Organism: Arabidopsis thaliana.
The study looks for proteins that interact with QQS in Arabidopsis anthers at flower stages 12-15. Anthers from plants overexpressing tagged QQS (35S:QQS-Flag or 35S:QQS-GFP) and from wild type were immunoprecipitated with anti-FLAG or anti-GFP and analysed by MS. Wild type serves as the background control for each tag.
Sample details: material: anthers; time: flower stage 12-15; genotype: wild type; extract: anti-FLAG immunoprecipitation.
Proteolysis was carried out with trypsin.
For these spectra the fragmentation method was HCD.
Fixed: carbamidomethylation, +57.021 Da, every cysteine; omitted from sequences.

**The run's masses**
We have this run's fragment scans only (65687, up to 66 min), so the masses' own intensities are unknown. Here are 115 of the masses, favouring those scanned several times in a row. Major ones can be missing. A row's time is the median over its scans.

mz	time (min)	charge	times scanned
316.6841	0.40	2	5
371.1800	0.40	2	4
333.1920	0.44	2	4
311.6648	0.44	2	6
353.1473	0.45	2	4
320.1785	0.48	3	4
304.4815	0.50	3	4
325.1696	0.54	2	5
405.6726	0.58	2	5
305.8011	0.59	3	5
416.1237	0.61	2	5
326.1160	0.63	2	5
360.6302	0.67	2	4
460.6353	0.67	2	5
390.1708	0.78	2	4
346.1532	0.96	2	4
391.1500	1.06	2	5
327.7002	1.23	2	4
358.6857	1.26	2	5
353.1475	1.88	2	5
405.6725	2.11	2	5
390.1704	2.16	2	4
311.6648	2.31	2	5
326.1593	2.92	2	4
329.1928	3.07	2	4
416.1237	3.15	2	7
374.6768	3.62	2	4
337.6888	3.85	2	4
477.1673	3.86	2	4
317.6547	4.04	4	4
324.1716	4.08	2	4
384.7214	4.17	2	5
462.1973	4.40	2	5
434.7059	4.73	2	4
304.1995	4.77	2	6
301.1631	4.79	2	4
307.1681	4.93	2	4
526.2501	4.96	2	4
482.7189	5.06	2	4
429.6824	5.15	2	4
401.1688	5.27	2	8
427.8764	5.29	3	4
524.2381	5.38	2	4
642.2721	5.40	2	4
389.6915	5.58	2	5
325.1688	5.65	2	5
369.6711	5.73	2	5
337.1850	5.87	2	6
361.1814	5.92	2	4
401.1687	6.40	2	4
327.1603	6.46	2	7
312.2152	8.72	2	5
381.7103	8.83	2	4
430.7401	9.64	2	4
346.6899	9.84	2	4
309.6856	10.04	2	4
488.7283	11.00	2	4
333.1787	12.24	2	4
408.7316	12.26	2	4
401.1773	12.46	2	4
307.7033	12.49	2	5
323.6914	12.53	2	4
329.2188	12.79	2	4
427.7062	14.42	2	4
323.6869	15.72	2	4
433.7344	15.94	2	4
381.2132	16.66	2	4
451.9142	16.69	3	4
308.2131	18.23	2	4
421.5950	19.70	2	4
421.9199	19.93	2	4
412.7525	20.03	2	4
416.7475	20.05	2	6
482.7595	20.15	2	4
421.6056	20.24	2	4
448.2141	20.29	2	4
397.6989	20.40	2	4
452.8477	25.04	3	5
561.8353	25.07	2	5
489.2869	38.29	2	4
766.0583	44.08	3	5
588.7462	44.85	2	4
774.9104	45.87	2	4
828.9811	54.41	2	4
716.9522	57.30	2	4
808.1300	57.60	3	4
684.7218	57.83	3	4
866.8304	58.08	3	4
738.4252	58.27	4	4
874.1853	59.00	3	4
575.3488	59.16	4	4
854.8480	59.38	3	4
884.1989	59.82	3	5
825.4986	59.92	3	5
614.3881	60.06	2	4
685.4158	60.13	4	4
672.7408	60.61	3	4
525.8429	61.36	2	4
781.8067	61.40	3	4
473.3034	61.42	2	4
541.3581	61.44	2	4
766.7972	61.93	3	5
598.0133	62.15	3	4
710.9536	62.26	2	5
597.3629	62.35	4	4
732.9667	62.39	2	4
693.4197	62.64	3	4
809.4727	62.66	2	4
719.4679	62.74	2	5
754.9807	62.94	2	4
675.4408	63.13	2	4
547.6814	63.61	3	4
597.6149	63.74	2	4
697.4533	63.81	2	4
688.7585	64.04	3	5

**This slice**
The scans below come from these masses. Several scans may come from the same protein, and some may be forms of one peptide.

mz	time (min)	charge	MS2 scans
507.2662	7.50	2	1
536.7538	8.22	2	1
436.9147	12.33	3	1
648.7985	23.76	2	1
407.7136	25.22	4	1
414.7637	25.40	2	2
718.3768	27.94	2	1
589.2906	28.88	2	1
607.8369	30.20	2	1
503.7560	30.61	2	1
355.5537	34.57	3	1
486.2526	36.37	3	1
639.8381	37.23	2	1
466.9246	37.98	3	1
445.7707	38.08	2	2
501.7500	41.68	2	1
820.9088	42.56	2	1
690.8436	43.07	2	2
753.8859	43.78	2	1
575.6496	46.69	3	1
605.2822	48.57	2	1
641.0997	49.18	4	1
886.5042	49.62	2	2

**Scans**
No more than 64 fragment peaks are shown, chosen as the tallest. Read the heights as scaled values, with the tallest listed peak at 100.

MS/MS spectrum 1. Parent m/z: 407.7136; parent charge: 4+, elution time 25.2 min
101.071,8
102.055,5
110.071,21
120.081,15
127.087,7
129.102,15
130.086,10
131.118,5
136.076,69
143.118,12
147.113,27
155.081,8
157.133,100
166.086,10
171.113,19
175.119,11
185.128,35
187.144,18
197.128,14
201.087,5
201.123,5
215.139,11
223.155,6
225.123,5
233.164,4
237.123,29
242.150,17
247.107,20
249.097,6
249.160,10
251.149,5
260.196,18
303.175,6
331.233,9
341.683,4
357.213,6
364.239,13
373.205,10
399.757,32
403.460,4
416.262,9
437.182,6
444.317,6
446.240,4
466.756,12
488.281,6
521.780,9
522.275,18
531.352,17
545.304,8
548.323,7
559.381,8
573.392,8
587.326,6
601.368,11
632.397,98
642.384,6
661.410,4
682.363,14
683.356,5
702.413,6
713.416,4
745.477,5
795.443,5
Peak labels: y1 +R (175.119), y2 +Q (303.175), y3 +L (416.262), y4 +E (545.304), y5 +H (682.363), y5^2+ (341.683), y6 +I (795.443), y7^2+ +H (466.756), y9^2+ +LQ (587.326), y10^3+ +Y (446.240), y8-18^2+ (521.780), y8-17^2+ (522.275), b3-18 (437.182), a1 (101.071), precursor-17^4+ (403.460), imm(E) (102.055), imm(H) (110.071), imm(Y) (136.076)
Peptide: QYYLQHIHELQR (0.99)
From: 26S proteasome regulatory subunit 8 homolog A (RPT6A, Q9C5U3)

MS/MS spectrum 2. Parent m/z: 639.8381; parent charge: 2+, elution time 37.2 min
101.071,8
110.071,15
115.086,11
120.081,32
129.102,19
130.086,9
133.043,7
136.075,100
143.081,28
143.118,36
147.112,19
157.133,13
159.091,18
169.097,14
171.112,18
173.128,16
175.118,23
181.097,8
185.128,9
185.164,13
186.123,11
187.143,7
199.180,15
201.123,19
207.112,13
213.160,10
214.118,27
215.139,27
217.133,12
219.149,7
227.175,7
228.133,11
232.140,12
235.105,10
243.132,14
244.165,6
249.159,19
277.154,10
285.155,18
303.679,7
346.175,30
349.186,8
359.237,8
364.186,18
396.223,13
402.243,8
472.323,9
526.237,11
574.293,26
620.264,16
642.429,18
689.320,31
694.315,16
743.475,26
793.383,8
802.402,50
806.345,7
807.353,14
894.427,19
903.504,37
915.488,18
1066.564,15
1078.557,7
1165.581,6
Peak labels: y1 +R (175.118), y3 +NL (402.243), y5 +GD (574.293), y6 +D (689.320), y7 +L (802.402), y8 +I (915.488), y9 +Y (1078.557), y10 +S (1165.581), b2 +LS (201.123), b3 +Y (364.186), b3-18 (346.175), a2 (173.128), imm(Y) (136.075)
Peptide: LSYILDGDNLR (0.99)
From: Adenylyl-sulfate kinase 3 (APK3, Q9SRW7)

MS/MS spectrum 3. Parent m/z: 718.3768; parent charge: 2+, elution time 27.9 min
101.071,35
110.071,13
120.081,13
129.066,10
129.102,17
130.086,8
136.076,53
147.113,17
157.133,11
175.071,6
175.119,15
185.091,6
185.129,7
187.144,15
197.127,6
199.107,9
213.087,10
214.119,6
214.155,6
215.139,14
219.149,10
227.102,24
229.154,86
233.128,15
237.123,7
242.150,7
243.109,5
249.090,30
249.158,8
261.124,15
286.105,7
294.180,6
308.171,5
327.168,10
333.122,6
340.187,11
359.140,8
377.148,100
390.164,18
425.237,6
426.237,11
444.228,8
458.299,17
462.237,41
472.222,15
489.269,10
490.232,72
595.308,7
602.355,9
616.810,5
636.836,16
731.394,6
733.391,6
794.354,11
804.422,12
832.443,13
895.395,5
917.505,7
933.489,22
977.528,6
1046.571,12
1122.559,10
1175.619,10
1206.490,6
Peak labels: y1 +K (147.113), y4 +PTI (458.299), y6 +GS (602.355), y7 +E (731.394), y8 +T (832.443), y9 +T (933.489), y10 +L (1046.571), y11 +E (1175.619), y12^2+ +P (636.836), b2 +YP (261.124), b3 +E (390.164), y1-18 (129.102), y1-17 (130.086), b2-18 (243.109), a2 (233.128), internal PEL (340.187), imm(Y) (136.076)
Peptide: YPELTTEGSPTIK (0.90)
From: Type III polyketide synthase A (PKSA, O23674)

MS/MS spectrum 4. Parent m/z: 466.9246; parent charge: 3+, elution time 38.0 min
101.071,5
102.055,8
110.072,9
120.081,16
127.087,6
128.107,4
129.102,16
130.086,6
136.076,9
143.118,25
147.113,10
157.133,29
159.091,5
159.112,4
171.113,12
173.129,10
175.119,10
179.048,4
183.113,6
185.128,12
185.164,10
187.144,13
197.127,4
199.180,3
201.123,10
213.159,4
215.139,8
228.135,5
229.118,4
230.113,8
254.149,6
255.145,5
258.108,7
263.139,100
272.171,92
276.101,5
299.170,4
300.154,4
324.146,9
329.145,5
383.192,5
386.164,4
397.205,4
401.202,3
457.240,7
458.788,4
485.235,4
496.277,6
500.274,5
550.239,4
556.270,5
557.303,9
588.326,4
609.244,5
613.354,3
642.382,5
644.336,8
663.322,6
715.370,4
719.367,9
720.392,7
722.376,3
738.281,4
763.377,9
Peak labels: no ion series assigned
Peptide: no peptide assigned

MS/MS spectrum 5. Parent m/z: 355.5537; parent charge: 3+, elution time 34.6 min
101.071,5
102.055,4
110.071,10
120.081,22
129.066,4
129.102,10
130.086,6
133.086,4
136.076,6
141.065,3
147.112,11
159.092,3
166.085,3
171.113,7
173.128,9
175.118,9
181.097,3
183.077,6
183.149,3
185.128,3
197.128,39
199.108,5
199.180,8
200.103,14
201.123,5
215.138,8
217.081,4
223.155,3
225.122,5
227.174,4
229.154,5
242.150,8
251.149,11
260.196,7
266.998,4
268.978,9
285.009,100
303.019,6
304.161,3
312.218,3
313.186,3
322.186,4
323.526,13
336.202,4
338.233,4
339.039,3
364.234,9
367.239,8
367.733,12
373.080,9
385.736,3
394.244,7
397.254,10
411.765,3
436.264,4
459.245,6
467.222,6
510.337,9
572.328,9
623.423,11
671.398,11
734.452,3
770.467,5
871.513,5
Peak labels: y1 +K (147.112), y2 +I (260.196), y3 +H (397.254), y4 +L (510.337), y5 +I (623.423), y5^2+ (312.218), y7^2+ +AQ (411.765), y1-18 (129.102), y1-17 (130.086), y6-17 (734.452), y6-17^2+ (367.733), b2-18 (225.122), a1 (102.055), a2 (215.138), imm(Q) (101.071), imm(H) (110.071)
Peptide: ELAQILHIK (0.99)
From: AAA-type ATPase family protein / ankyrin repeat family protein (At3g24530, Q9C5C7)
Likely also present: VPTVVLHFR/3 at m/z 356.55, with y1 (175.118), b2 (197.128), y2 (322.186), y3 (459.245), y4 (572.328), y5 (671.398), y6 (770.467), y7 (871.513)

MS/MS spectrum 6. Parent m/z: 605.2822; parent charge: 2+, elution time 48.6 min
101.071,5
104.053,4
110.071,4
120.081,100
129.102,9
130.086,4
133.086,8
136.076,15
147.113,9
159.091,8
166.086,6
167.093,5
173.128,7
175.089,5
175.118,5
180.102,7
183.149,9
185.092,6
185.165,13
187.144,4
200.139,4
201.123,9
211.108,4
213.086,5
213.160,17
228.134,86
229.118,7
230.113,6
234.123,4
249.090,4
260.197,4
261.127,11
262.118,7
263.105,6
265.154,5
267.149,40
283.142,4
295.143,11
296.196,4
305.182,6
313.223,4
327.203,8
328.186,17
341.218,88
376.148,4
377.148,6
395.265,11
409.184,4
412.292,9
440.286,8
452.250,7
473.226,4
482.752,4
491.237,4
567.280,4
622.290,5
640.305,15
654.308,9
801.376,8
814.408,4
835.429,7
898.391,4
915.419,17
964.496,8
Peak labels: y1 +K (147.113), y3 +SA (305.182), y4 +F (452.250), y5 +D (567.280), y6 +S (654.308), y7 +F (801.376), y8 +N (915.419), b2 +FF (295.143), b3 +N (409.184), y1-18 (129.102), y1-17 (130.086), y2-18 (200.139), y2-17 (201.123), y8-17 (898.391), a2 (267.149), imm(F) (120.081)
Peptide: FFNFSDFSAK (0.99)
From: AAA-type ATPase family protein / ankyrin repeat family protein (At3g24530, Q9C5C7)

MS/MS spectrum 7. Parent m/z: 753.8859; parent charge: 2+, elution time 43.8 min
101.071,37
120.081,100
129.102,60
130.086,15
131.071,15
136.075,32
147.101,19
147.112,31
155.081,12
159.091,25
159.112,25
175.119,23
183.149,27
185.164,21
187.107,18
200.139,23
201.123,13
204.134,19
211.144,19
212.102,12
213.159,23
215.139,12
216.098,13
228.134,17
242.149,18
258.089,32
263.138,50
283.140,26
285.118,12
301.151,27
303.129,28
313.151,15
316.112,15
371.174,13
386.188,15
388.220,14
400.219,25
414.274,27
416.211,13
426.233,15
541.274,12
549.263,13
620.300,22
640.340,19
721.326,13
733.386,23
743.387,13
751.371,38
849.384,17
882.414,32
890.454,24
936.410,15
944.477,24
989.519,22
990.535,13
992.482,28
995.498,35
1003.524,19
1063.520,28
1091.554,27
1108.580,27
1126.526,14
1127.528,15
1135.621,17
Peak labels: y1 +K (147.112), y2 +G (204.134), y4 +PI (414.274), y8 (944.477), y9 +F (1091.554), b3 +STN (303.129), b4 +I (416.211), y1-18 (129.102), y1-17 (130.086), y2-17 (187.107), b3-18 (285.118), a4 (388.220), imm(Q) (101.071), imm(F) (120.081), imm(W) (159.091)
Peptide: STNIFWQESPIGK (0.99)
From: Adenylyl-sulfate kinase 3 (APK3, Q9SRW7)

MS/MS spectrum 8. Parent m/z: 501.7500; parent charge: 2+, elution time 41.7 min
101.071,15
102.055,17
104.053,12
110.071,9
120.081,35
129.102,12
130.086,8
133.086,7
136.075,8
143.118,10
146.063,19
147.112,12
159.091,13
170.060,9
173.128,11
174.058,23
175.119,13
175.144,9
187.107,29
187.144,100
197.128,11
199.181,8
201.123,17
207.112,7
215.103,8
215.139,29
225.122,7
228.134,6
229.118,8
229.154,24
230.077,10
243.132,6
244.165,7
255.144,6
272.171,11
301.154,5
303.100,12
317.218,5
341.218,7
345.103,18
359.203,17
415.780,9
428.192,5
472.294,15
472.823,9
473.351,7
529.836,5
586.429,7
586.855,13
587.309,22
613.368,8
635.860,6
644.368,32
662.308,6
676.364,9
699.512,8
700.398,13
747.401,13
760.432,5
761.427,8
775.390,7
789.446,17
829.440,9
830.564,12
Peak labels: y1 +R (175.119), y2 +P (272.171), y3 +S (359.203), y5 +DL (587.309), y6 +L (700.398), y7 +E (829.440), b1 +(+42.01)-M (174.058), b2 +E (303.100), y2-17 (255.144), y4-17^2+ (228.134), a1 (146.063), imm(E) (102.055), imm(M) (104.053)
Peptide: (+42.01)-MELDLSPR (0.99)
From: Cupin type-1 domain-containing protein (At2g28680, A0A178VNT7)

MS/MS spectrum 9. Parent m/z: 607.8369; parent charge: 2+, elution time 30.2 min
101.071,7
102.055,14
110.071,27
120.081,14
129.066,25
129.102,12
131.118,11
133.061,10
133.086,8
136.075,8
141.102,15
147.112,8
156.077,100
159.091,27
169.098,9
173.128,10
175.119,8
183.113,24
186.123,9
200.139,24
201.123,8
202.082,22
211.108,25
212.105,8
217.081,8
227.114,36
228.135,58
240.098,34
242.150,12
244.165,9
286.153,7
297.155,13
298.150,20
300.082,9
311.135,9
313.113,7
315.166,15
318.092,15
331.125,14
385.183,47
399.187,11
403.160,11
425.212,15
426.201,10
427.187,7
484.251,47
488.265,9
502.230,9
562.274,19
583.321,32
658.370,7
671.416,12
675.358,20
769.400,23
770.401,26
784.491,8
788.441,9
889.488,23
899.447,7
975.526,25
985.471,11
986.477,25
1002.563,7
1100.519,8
Peak labels: y1 +K (147.112), y2 +P (244.165), y7 (784.491), b3 +DSD (318.092), y1-18 (129.102), b3-18 (300.082)
Peptide: DSDIILVTNPK (0.90)
From: Cytosolic sulfotransferase 12 (SOT12, P52839)

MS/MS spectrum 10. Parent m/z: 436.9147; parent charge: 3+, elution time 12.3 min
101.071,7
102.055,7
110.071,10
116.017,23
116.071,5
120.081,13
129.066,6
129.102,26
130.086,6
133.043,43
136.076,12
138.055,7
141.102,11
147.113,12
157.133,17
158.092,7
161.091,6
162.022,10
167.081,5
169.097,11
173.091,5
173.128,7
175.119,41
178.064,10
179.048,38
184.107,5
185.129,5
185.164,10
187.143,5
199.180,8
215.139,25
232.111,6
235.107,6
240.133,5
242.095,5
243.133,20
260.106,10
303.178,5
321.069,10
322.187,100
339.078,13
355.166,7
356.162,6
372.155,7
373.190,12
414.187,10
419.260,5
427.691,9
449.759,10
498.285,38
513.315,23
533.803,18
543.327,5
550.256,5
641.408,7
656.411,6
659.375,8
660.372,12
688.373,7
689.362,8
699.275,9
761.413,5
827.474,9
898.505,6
Peak labels: y1 +R (175.119), y5 (513.315), y6 +K (641.408), y8 +GE (827.474), y9 +A (898.505), y9^2+ (449.759), y10^2+ +P (498.285), y11^2+ +A (533.803), b2 +IE (243.133), y1-17 (158.092), a2 (215.139), internal APA (240.133), imm(E) (102.055)
Peptide: IEAPAGEKPAAVR (0.99)
From: Small ribosomal subunit protein uS19y (RPS15C, Q9FY65)

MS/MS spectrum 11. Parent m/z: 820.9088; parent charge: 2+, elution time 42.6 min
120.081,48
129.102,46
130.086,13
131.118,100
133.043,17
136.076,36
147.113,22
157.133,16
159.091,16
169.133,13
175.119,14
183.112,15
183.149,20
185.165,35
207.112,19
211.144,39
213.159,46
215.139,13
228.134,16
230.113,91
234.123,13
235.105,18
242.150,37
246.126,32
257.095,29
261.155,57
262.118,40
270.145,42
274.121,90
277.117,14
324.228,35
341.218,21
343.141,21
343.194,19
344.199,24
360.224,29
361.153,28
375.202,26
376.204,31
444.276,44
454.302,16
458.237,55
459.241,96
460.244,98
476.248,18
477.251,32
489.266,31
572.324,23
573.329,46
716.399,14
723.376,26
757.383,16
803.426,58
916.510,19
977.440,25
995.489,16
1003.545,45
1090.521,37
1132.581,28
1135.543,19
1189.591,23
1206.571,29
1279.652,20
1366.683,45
Peak labels: y1 +K (147.113), y2 +N (261.155), y3 +V (360.224), y4 +E (489.266), y6 +NL (716.399), y7 +S (803.426), y8 +L (916.510), y9 +S (1003.545), y10 +E (1132.581), y11 +F (1279.652), y12 +S (1366.683), b2 +LC (274.121), b3 +S (361.153), y1-18 (129.102), y1-17 (130.086), y3-17 (343.194), b3-18 (343.141), a2 (246.126), imm(F) (120.081), imm(C(cam)) (133.043)
Peptide: LCSFESLSNLEVNK at M+1 (0.99)
From: Cytosolic sulfotransferase 12 (SOT12, P52839)

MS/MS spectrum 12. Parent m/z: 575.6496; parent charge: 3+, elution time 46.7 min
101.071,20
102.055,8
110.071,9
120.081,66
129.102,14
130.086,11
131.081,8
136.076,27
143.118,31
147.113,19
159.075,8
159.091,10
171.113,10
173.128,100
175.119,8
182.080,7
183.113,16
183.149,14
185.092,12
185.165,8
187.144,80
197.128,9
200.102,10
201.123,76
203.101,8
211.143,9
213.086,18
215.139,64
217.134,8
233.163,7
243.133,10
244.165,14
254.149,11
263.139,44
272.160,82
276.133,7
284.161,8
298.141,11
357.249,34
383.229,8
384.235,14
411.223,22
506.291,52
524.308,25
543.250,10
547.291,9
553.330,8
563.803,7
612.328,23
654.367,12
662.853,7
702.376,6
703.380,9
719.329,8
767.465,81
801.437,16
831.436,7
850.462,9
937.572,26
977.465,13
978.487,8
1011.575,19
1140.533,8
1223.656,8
Peak labels: y1 +R (175.119), y6 (654.367), y7 +F (801.437), y9 +PI (1011.575), y9^2+ (506.291), y10^2+ +D (563.803), y11 +P (1223.656), y11^2+ (612.328), y12^2+ +T (662.853), b2 +SI (201.123), b2-18 (183.113), b4-18 (383.229), a2 (173.128), imm(H) (110.071), imm(F) (120.081)
Peptide: SIVTTPDPIFTHLAGR (0.99)
From: Cupin type-1 domain-containing protein (At2g28680, A0A178VNT7)

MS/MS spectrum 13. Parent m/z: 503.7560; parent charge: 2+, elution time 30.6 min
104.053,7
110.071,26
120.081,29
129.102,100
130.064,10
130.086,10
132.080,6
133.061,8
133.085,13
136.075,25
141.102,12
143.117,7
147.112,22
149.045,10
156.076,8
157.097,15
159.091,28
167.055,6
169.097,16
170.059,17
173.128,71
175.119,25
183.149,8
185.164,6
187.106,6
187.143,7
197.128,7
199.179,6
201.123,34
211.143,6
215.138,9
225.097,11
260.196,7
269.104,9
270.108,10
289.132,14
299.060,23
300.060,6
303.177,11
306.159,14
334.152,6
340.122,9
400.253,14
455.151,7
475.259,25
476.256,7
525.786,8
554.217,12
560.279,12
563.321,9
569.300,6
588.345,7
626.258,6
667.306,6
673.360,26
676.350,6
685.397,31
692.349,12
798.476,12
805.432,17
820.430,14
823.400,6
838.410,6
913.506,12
Peak labels: y1 +R (175.119), y2 +Q (303.177), y4 +QE (560.279), y5 +L (673.360), y6 +F (820.430), b2 +WF (334.152), a2 (306.159), imm(F) (120.081), imm(W) (159.091)
Peptide: WFLQEQR (0.90)
From: AAA-type ATPase family protein / ankyrin repeat family protein (At3g24530, Q9C5C7)

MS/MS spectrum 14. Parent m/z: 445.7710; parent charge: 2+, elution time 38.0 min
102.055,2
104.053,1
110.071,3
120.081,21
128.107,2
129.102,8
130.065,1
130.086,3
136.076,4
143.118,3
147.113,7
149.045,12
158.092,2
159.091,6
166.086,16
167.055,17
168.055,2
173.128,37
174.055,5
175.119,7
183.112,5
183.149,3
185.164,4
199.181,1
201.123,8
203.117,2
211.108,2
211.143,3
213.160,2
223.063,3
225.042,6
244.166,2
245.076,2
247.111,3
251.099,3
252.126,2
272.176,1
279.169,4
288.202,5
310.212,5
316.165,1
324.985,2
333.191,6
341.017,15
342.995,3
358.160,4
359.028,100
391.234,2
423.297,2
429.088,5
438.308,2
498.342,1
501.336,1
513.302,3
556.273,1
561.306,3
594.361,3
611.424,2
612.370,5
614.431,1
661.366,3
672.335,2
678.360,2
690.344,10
Peak labels: y1 +F (166.086), y2 +I (279.169), b5 (513.302), b6 +V (612.370), b2-17 (211.108), b6-18 (594.361), imm(F) (120.081)
Peptide: NLAITVIF (0.90)
From: GPI transamidase subunit PIG-U (AN1_LOCUS1380, A0A654E959)

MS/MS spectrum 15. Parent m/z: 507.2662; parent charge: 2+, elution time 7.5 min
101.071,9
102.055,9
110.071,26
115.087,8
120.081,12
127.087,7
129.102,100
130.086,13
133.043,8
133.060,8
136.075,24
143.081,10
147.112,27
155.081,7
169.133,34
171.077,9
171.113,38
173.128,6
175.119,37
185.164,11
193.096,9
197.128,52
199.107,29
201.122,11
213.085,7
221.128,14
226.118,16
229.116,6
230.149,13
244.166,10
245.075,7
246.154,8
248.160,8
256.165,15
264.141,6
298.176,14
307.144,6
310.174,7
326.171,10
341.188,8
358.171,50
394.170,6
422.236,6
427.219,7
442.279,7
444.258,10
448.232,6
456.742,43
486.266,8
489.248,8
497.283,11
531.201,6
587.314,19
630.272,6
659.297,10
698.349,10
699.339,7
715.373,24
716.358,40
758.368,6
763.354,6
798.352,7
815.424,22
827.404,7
Peak labels: y1 +N (133.060), y3 +PQ (358.171), y4 +K (486.266), y5 +T (587.314), y6 +E (716.358), y7 +V (815.424), y8^2+ +P (456.742), b2 +TP (199.107), b3 +V (298.176), b4 +E (427.219), y6-18 (698.349), y8-17^2+ (448.232), a2 (171.113), internal PVE (326.171), imm(Q) (101.071), imm(E) (102.055)
Peptide: TPVETKPQN (0.99)
From: Probable xyloglucan 6-xylosyltransferase 5 (XXT5, Q9CA75)

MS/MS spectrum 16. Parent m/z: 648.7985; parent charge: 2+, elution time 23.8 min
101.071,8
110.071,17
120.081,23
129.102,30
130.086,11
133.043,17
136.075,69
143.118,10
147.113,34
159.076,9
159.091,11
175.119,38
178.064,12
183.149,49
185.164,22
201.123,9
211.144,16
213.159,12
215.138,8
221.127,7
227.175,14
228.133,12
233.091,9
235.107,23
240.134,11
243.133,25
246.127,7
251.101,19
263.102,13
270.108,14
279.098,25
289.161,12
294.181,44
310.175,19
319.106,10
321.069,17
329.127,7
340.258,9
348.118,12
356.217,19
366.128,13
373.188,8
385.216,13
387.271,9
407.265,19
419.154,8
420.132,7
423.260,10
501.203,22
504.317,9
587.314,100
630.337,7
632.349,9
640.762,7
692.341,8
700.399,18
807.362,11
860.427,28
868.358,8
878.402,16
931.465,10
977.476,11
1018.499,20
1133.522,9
Peak labels: y1 +R (175.119), y5 (587.314), y6 +I (700.399), y7 +C (860.427), y8 +A (931.465), y9 +S (1018.499), y10 +D (1133.522), b2 +YD (279.098), b3 +S (366.128), b3-18 (348.118), b4-18 (419.154), a2 (251.101), internal SAC (319.106), imm(C(cam)) (133.043), imm(Y) (136.075)
Peptide: YDSACIPLSDR (0.99)
From: ALA-interacting subunit 1 (ALIS1, Q9LTW0)

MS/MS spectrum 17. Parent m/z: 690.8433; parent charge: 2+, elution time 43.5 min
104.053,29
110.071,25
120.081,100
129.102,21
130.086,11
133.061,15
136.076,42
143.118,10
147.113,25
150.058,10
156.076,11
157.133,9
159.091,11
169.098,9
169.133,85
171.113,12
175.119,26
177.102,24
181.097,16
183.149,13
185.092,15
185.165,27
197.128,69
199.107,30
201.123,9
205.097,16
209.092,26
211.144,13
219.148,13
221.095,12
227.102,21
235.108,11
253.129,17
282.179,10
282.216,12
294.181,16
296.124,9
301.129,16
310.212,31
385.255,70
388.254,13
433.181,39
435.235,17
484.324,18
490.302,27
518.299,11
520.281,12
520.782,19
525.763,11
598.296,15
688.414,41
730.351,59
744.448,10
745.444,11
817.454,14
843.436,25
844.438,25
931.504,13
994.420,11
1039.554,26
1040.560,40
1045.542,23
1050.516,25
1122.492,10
Peak labels: y1 +R (175.119), y3 +PL (385.255), y4 +V (484.324), y6 +GF (688.414), y7 +E (817.454), y8 +N (931.504), y9 +N (1045.542), b2 +GF (205.097), a2 (177.102), internal VPL (310.212), imm(M) (104.053), imm(F) (120.081)
Peptide: GFMNNEGFVPLR (0.99)
From: La-related protein 1C (LARP1C, Q94K80)

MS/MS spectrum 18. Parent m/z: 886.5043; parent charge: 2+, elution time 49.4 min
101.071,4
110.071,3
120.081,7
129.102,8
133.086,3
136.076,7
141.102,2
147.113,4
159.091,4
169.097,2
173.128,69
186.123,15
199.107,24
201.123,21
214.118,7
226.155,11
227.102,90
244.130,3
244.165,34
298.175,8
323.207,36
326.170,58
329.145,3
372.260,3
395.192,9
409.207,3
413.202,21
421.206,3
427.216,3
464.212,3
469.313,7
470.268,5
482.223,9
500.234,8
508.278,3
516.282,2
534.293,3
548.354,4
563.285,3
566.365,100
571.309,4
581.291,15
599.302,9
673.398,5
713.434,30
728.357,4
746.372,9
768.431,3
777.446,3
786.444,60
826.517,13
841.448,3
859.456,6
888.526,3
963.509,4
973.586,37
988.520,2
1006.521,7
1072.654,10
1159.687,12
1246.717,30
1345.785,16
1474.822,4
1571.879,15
Peak labels: no ion series assigned
Peptide: unidentified

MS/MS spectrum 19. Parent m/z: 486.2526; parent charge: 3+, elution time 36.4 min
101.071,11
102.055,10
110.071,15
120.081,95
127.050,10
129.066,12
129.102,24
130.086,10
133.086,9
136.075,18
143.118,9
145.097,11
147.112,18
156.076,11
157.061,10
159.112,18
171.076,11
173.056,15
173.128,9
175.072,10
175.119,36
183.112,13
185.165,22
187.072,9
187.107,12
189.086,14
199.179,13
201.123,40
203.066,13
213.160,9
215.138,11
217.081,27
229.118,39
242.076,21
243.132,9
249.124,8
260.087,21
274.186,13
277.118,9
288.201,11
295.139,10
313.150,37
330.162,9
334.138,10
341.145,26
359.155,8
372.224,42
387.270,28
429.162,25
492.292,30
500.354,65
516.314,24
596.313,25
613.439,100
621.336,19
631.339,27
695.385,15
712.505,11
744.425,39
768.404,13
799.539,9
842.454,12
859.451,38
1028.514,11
Peak labels: y1 +K (147.112), y6 (596.313), y7 +V (695.385), y8 +F (842.454), y10 +GE (1028.514), b2 +TD (217.081), b3 +L (330.162), y1-18 (129.102), y1-17 (130.086), a2 (189.086), imm(E) (102.055), imm(H) (110.071), imm(F) (120.081)
Peptide: TDLVGEFVGHTGPK (0.99)
From: AAA-type ATPase family protein / ankyrin repeat family protein (At3g24530, Q9C5C7)

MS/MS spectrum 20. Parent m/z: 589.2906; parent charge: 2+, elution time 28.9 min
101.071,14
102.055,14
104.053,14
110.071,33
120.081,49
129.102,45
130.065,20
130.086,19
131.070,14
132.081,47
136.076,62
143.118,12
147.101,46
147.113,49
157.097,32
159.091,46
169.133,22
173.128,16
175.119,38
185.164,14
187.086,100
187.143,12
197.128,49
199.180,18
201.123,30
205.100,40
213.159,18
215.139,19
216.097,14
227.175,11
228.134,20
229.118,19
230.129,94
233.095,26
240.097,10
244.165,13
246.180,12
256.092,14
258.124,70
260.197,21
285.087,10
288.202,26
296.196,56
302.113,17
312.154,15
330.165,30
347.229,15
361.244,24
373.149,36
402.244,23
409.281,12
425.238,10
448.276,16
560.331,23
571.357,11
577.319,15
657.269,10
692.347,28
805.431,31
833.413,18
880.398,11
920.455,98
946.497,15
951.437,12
Peak labels: y1 +K (147.113), y2 +V (246.180), y3 +T (347.229), y4 +T (448.276), y5 +E (577.319), y6 +D (692.347), y7 +L (805.431), y8 +D (920.455), b2 +AW (258.124), b3 +D (373.149), y1-18 (129.102), y1-17 (130.086), a2 (230.129), imm(E) (102.055), imm(W) (159.091)
Peptide: AWDLDETTVK (0.99)
From: Cupin type-1 domain-containing protein (At2g28680, A0A178VNT7)

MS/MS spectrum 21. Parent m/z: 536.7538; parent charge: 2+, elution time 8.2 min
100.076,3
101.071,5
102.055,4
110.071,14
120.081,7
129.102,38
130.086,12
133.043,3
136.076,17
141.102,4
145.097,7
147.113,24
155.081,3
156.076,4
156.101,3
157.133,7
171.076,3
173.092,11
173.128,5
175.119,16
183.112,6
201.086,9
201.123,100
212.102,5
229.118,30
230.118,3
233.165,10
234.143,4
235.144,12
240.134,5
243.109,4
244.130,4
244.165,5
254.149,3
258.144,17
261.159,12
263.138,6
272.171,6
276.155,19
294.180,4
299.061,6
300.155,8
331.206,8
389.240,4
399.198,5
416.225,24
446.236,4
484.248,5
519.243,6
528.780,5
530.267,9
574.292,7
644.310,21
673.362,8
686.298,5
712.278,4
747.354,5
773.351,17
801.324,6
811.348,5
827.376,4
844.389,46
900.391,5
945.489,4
Peak labels: y1 +R (175.119), y4 +PGS (416.225), y5 +N (530.267), y6 +N (644.310), y7 +E (773.351), y8 +A (844.389), b2 +DI (229.118), b3 +A (300.155), y4-17 (399.198), a2 (201.123), internal PG (155.081), internal AE-28 (173.092), internal AE (201.086), internal NP (212.102), imm(E) (102.055)
Peptide: DIAENNPGSR (0.99)
From: Type III polyketide synthase A (PKSA, O23674) (or a close relative)

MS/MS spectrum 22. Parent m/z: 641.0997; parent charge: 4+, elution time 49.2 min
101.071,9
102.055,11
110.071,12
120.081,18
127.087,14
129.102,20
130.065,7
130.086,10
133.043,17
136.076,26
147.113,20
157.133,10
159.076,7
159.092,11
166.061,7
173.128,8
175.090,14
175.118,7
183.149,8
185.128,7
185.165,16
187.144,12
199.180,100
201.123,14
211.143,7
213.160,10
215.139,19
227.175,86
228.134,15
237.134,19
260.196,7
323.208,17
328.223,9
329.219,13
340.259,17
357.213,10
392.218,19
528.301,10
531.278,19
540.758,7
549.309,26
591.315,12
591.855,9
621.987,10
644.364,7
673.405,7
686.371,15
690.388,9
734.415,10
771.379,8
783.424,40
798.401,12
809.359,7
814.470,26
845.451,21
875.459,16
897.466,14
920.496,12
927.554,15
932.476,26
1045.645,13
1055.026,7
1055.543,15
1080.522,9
Peak labels: y1 +K (147.113), y2 +L (260.196), y3^2+ +L (187.144), y5 +HY (673.405), y7 +GD (845.451), y9^2+ +PI (528.301), y13^2+ (771.379), y16^2+ +PPK (932.476), y16^3+ (621.987), y19^2+ +TGS (1055.026), b2 +IL (227.175), b3 +L (340.259), y1-18 (129.102), y1-17 (130.086), a2 (199.180), internal PPK (323.208), internal LLT (328.223), imm(H) (110.071), imm(C(cam)) (133.043), imm(Y) (136.076)
Peptide: ILLLTGSPPKPCDNPIGDHYLLK (0.99)
From: Probable xyloglucan 6-xylosyltransferase 5 (XXT5, Q9CA75)
Likely also present: VLQNDIDLLNPPAELEK/3 at m/z 641.01, with b2 (213.160), y6 (686.371), y7 (783.424), b7 (798.401), y8 (897.466)

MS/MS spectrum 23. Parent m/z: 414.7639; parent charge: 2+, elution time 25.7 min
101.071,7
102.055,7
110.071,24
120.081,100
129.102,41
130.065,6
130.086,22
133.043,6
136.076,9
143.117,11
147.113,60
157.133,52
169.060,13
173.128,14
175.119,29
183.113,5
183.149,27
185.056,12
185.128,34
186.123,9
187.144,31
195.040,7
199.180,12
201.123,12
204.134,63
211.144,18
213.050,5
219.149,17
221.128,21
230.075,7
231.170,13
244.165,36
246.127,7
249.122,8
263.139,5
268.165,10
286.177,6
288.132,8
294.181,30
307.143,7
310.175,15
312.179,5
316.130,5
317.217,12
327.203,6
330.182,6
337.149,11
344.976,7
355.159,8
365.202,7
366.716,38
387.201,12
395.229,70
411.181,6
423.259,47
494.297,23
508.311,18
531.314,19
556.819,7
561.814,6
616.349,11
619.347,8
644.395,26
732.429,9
Peak labels: y1 +K (147.113), y2 +P (244.165), y5 +SSL (531.314), y6 +I (644.395), b2 +AL (185.128), y1-18 (129.102), y1-17 (130.086), a2 (157.133)
Peptide: ALISSLPK (0.90)
From: Cytosolic sulfotransferase 12 (SOT12, P52839) (or a close relative)

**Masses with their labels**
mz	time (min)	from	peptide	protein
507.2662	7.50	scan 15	TPVETKPQN	XXT5
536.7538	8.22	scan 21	DIAENNPGSR	PKSA (or a close relative)
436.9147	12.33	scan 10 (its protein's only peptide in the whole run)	IEAPAGEKPAAVR	RPS15C (rests on one peptide)
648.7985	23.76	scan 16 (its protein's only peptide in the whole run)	YDSACIPLSDR	ALIS1 (rests on one peptide)
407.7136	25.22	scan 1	QYYLQHIHELQR	RPT6A
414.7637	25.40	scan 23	ALISSLPK	SOT12 (or a close relative)
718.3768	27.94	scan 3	YPELTTEGSPTIK	PKSA
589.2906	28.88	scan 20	AWDLDETTVK	Cupin type-1 domain-containing protein (A0A178VNT7)
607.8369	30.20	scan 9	DSDIILVTNPK	SOT12
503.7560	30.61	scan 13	WFLQEQR	AAA-type ATPase family protein / ankyrin repeat family protein (Q9C5C7)
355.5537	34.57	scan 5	ELAQILHIK	AAA-type ATPase family protein / ankyrin repeat family protein (Q9C5C7)
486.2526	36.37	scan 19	TDLVGEFVGHTGPK	AAA-type ATPase family protein / ankyrin repeat family protein (Q9C5C7)
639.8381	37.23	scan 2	LSYILDGDNLR	APK3
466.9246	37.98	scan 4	not assigned	-
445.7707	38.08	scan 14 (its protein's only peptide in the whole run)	NLAITVIF	GPI transamidase subunit PIG-U (A0A654E959) (rests on one peptide)
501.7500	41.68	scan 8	(+42.01)-MELDLSPR	Cupin type-1 domain-containing protein (A0A178VNT7)
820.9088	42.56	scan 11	LCSFESLSNLEVNK at M+1	SOT12
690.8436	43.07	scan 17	GFMNNEGFVPLR	LARP1C
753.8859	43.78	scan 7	STNIFWQESPIGK	APK3
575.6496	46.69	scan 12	SIVTTPDPIFTHLAGR	Cupin type-1 domain-containing protein (A0A178VNT7)
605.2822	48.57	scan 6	FFNFSDFSAK	AAA-type ATPase family protein / ankyrin repeat family protein (Q9C5C7)
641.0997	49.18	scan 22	ILLLTGSPPKPCDNPIGDHYLLK	XXT5
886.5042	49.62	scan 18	not assigned	-

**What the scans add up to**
- Scans 2 and 7: 2 peptides of Adenylyl-sulfate kinase 3 (APK3, Q9SRW7). These scans cover residues 7-19 and 60-70 of its 208 residues.
- Scans 3 and 21: 2 peptides of Type III polyketide synthase A (PKSA, O23674). These scans cover residues 88-100 and 184-193 of its 395 residues. 1 of the peptides could also come from a close relative.
- Scans 5, 6, 13 and 19: 4 peptides of AAA-type ATPase family protein / ankyrin repeat family protein (At3g24530, Q9C5C7). These scans cover residues 179-185, 286-299 and 376-394 of its 481 residues.
- Scans 8, 12 and 20: 3 peptides of Cupin type-1 domain-containing protein (At2g28680, A0A178VNT7). These scans cover residues 1-8, 148-157 and 300-315 of its 356 residues.
- Scans 9, 11 and 23: 3 peptides of Cytosolic sulfotransferase 12 (SOT12, P52839). These scans cover residues 22-29, 65-75 and 262-275 of its 326 residues. 1 of the peptides could also come from a close relative.
- Scans 15 and 22: 2 peptides of Probable xyloglucan 6-xylosyltransferase 5 (XXT5, Q9CA75). These scans cover residues 152-174 and 449-457 of its 457 residues.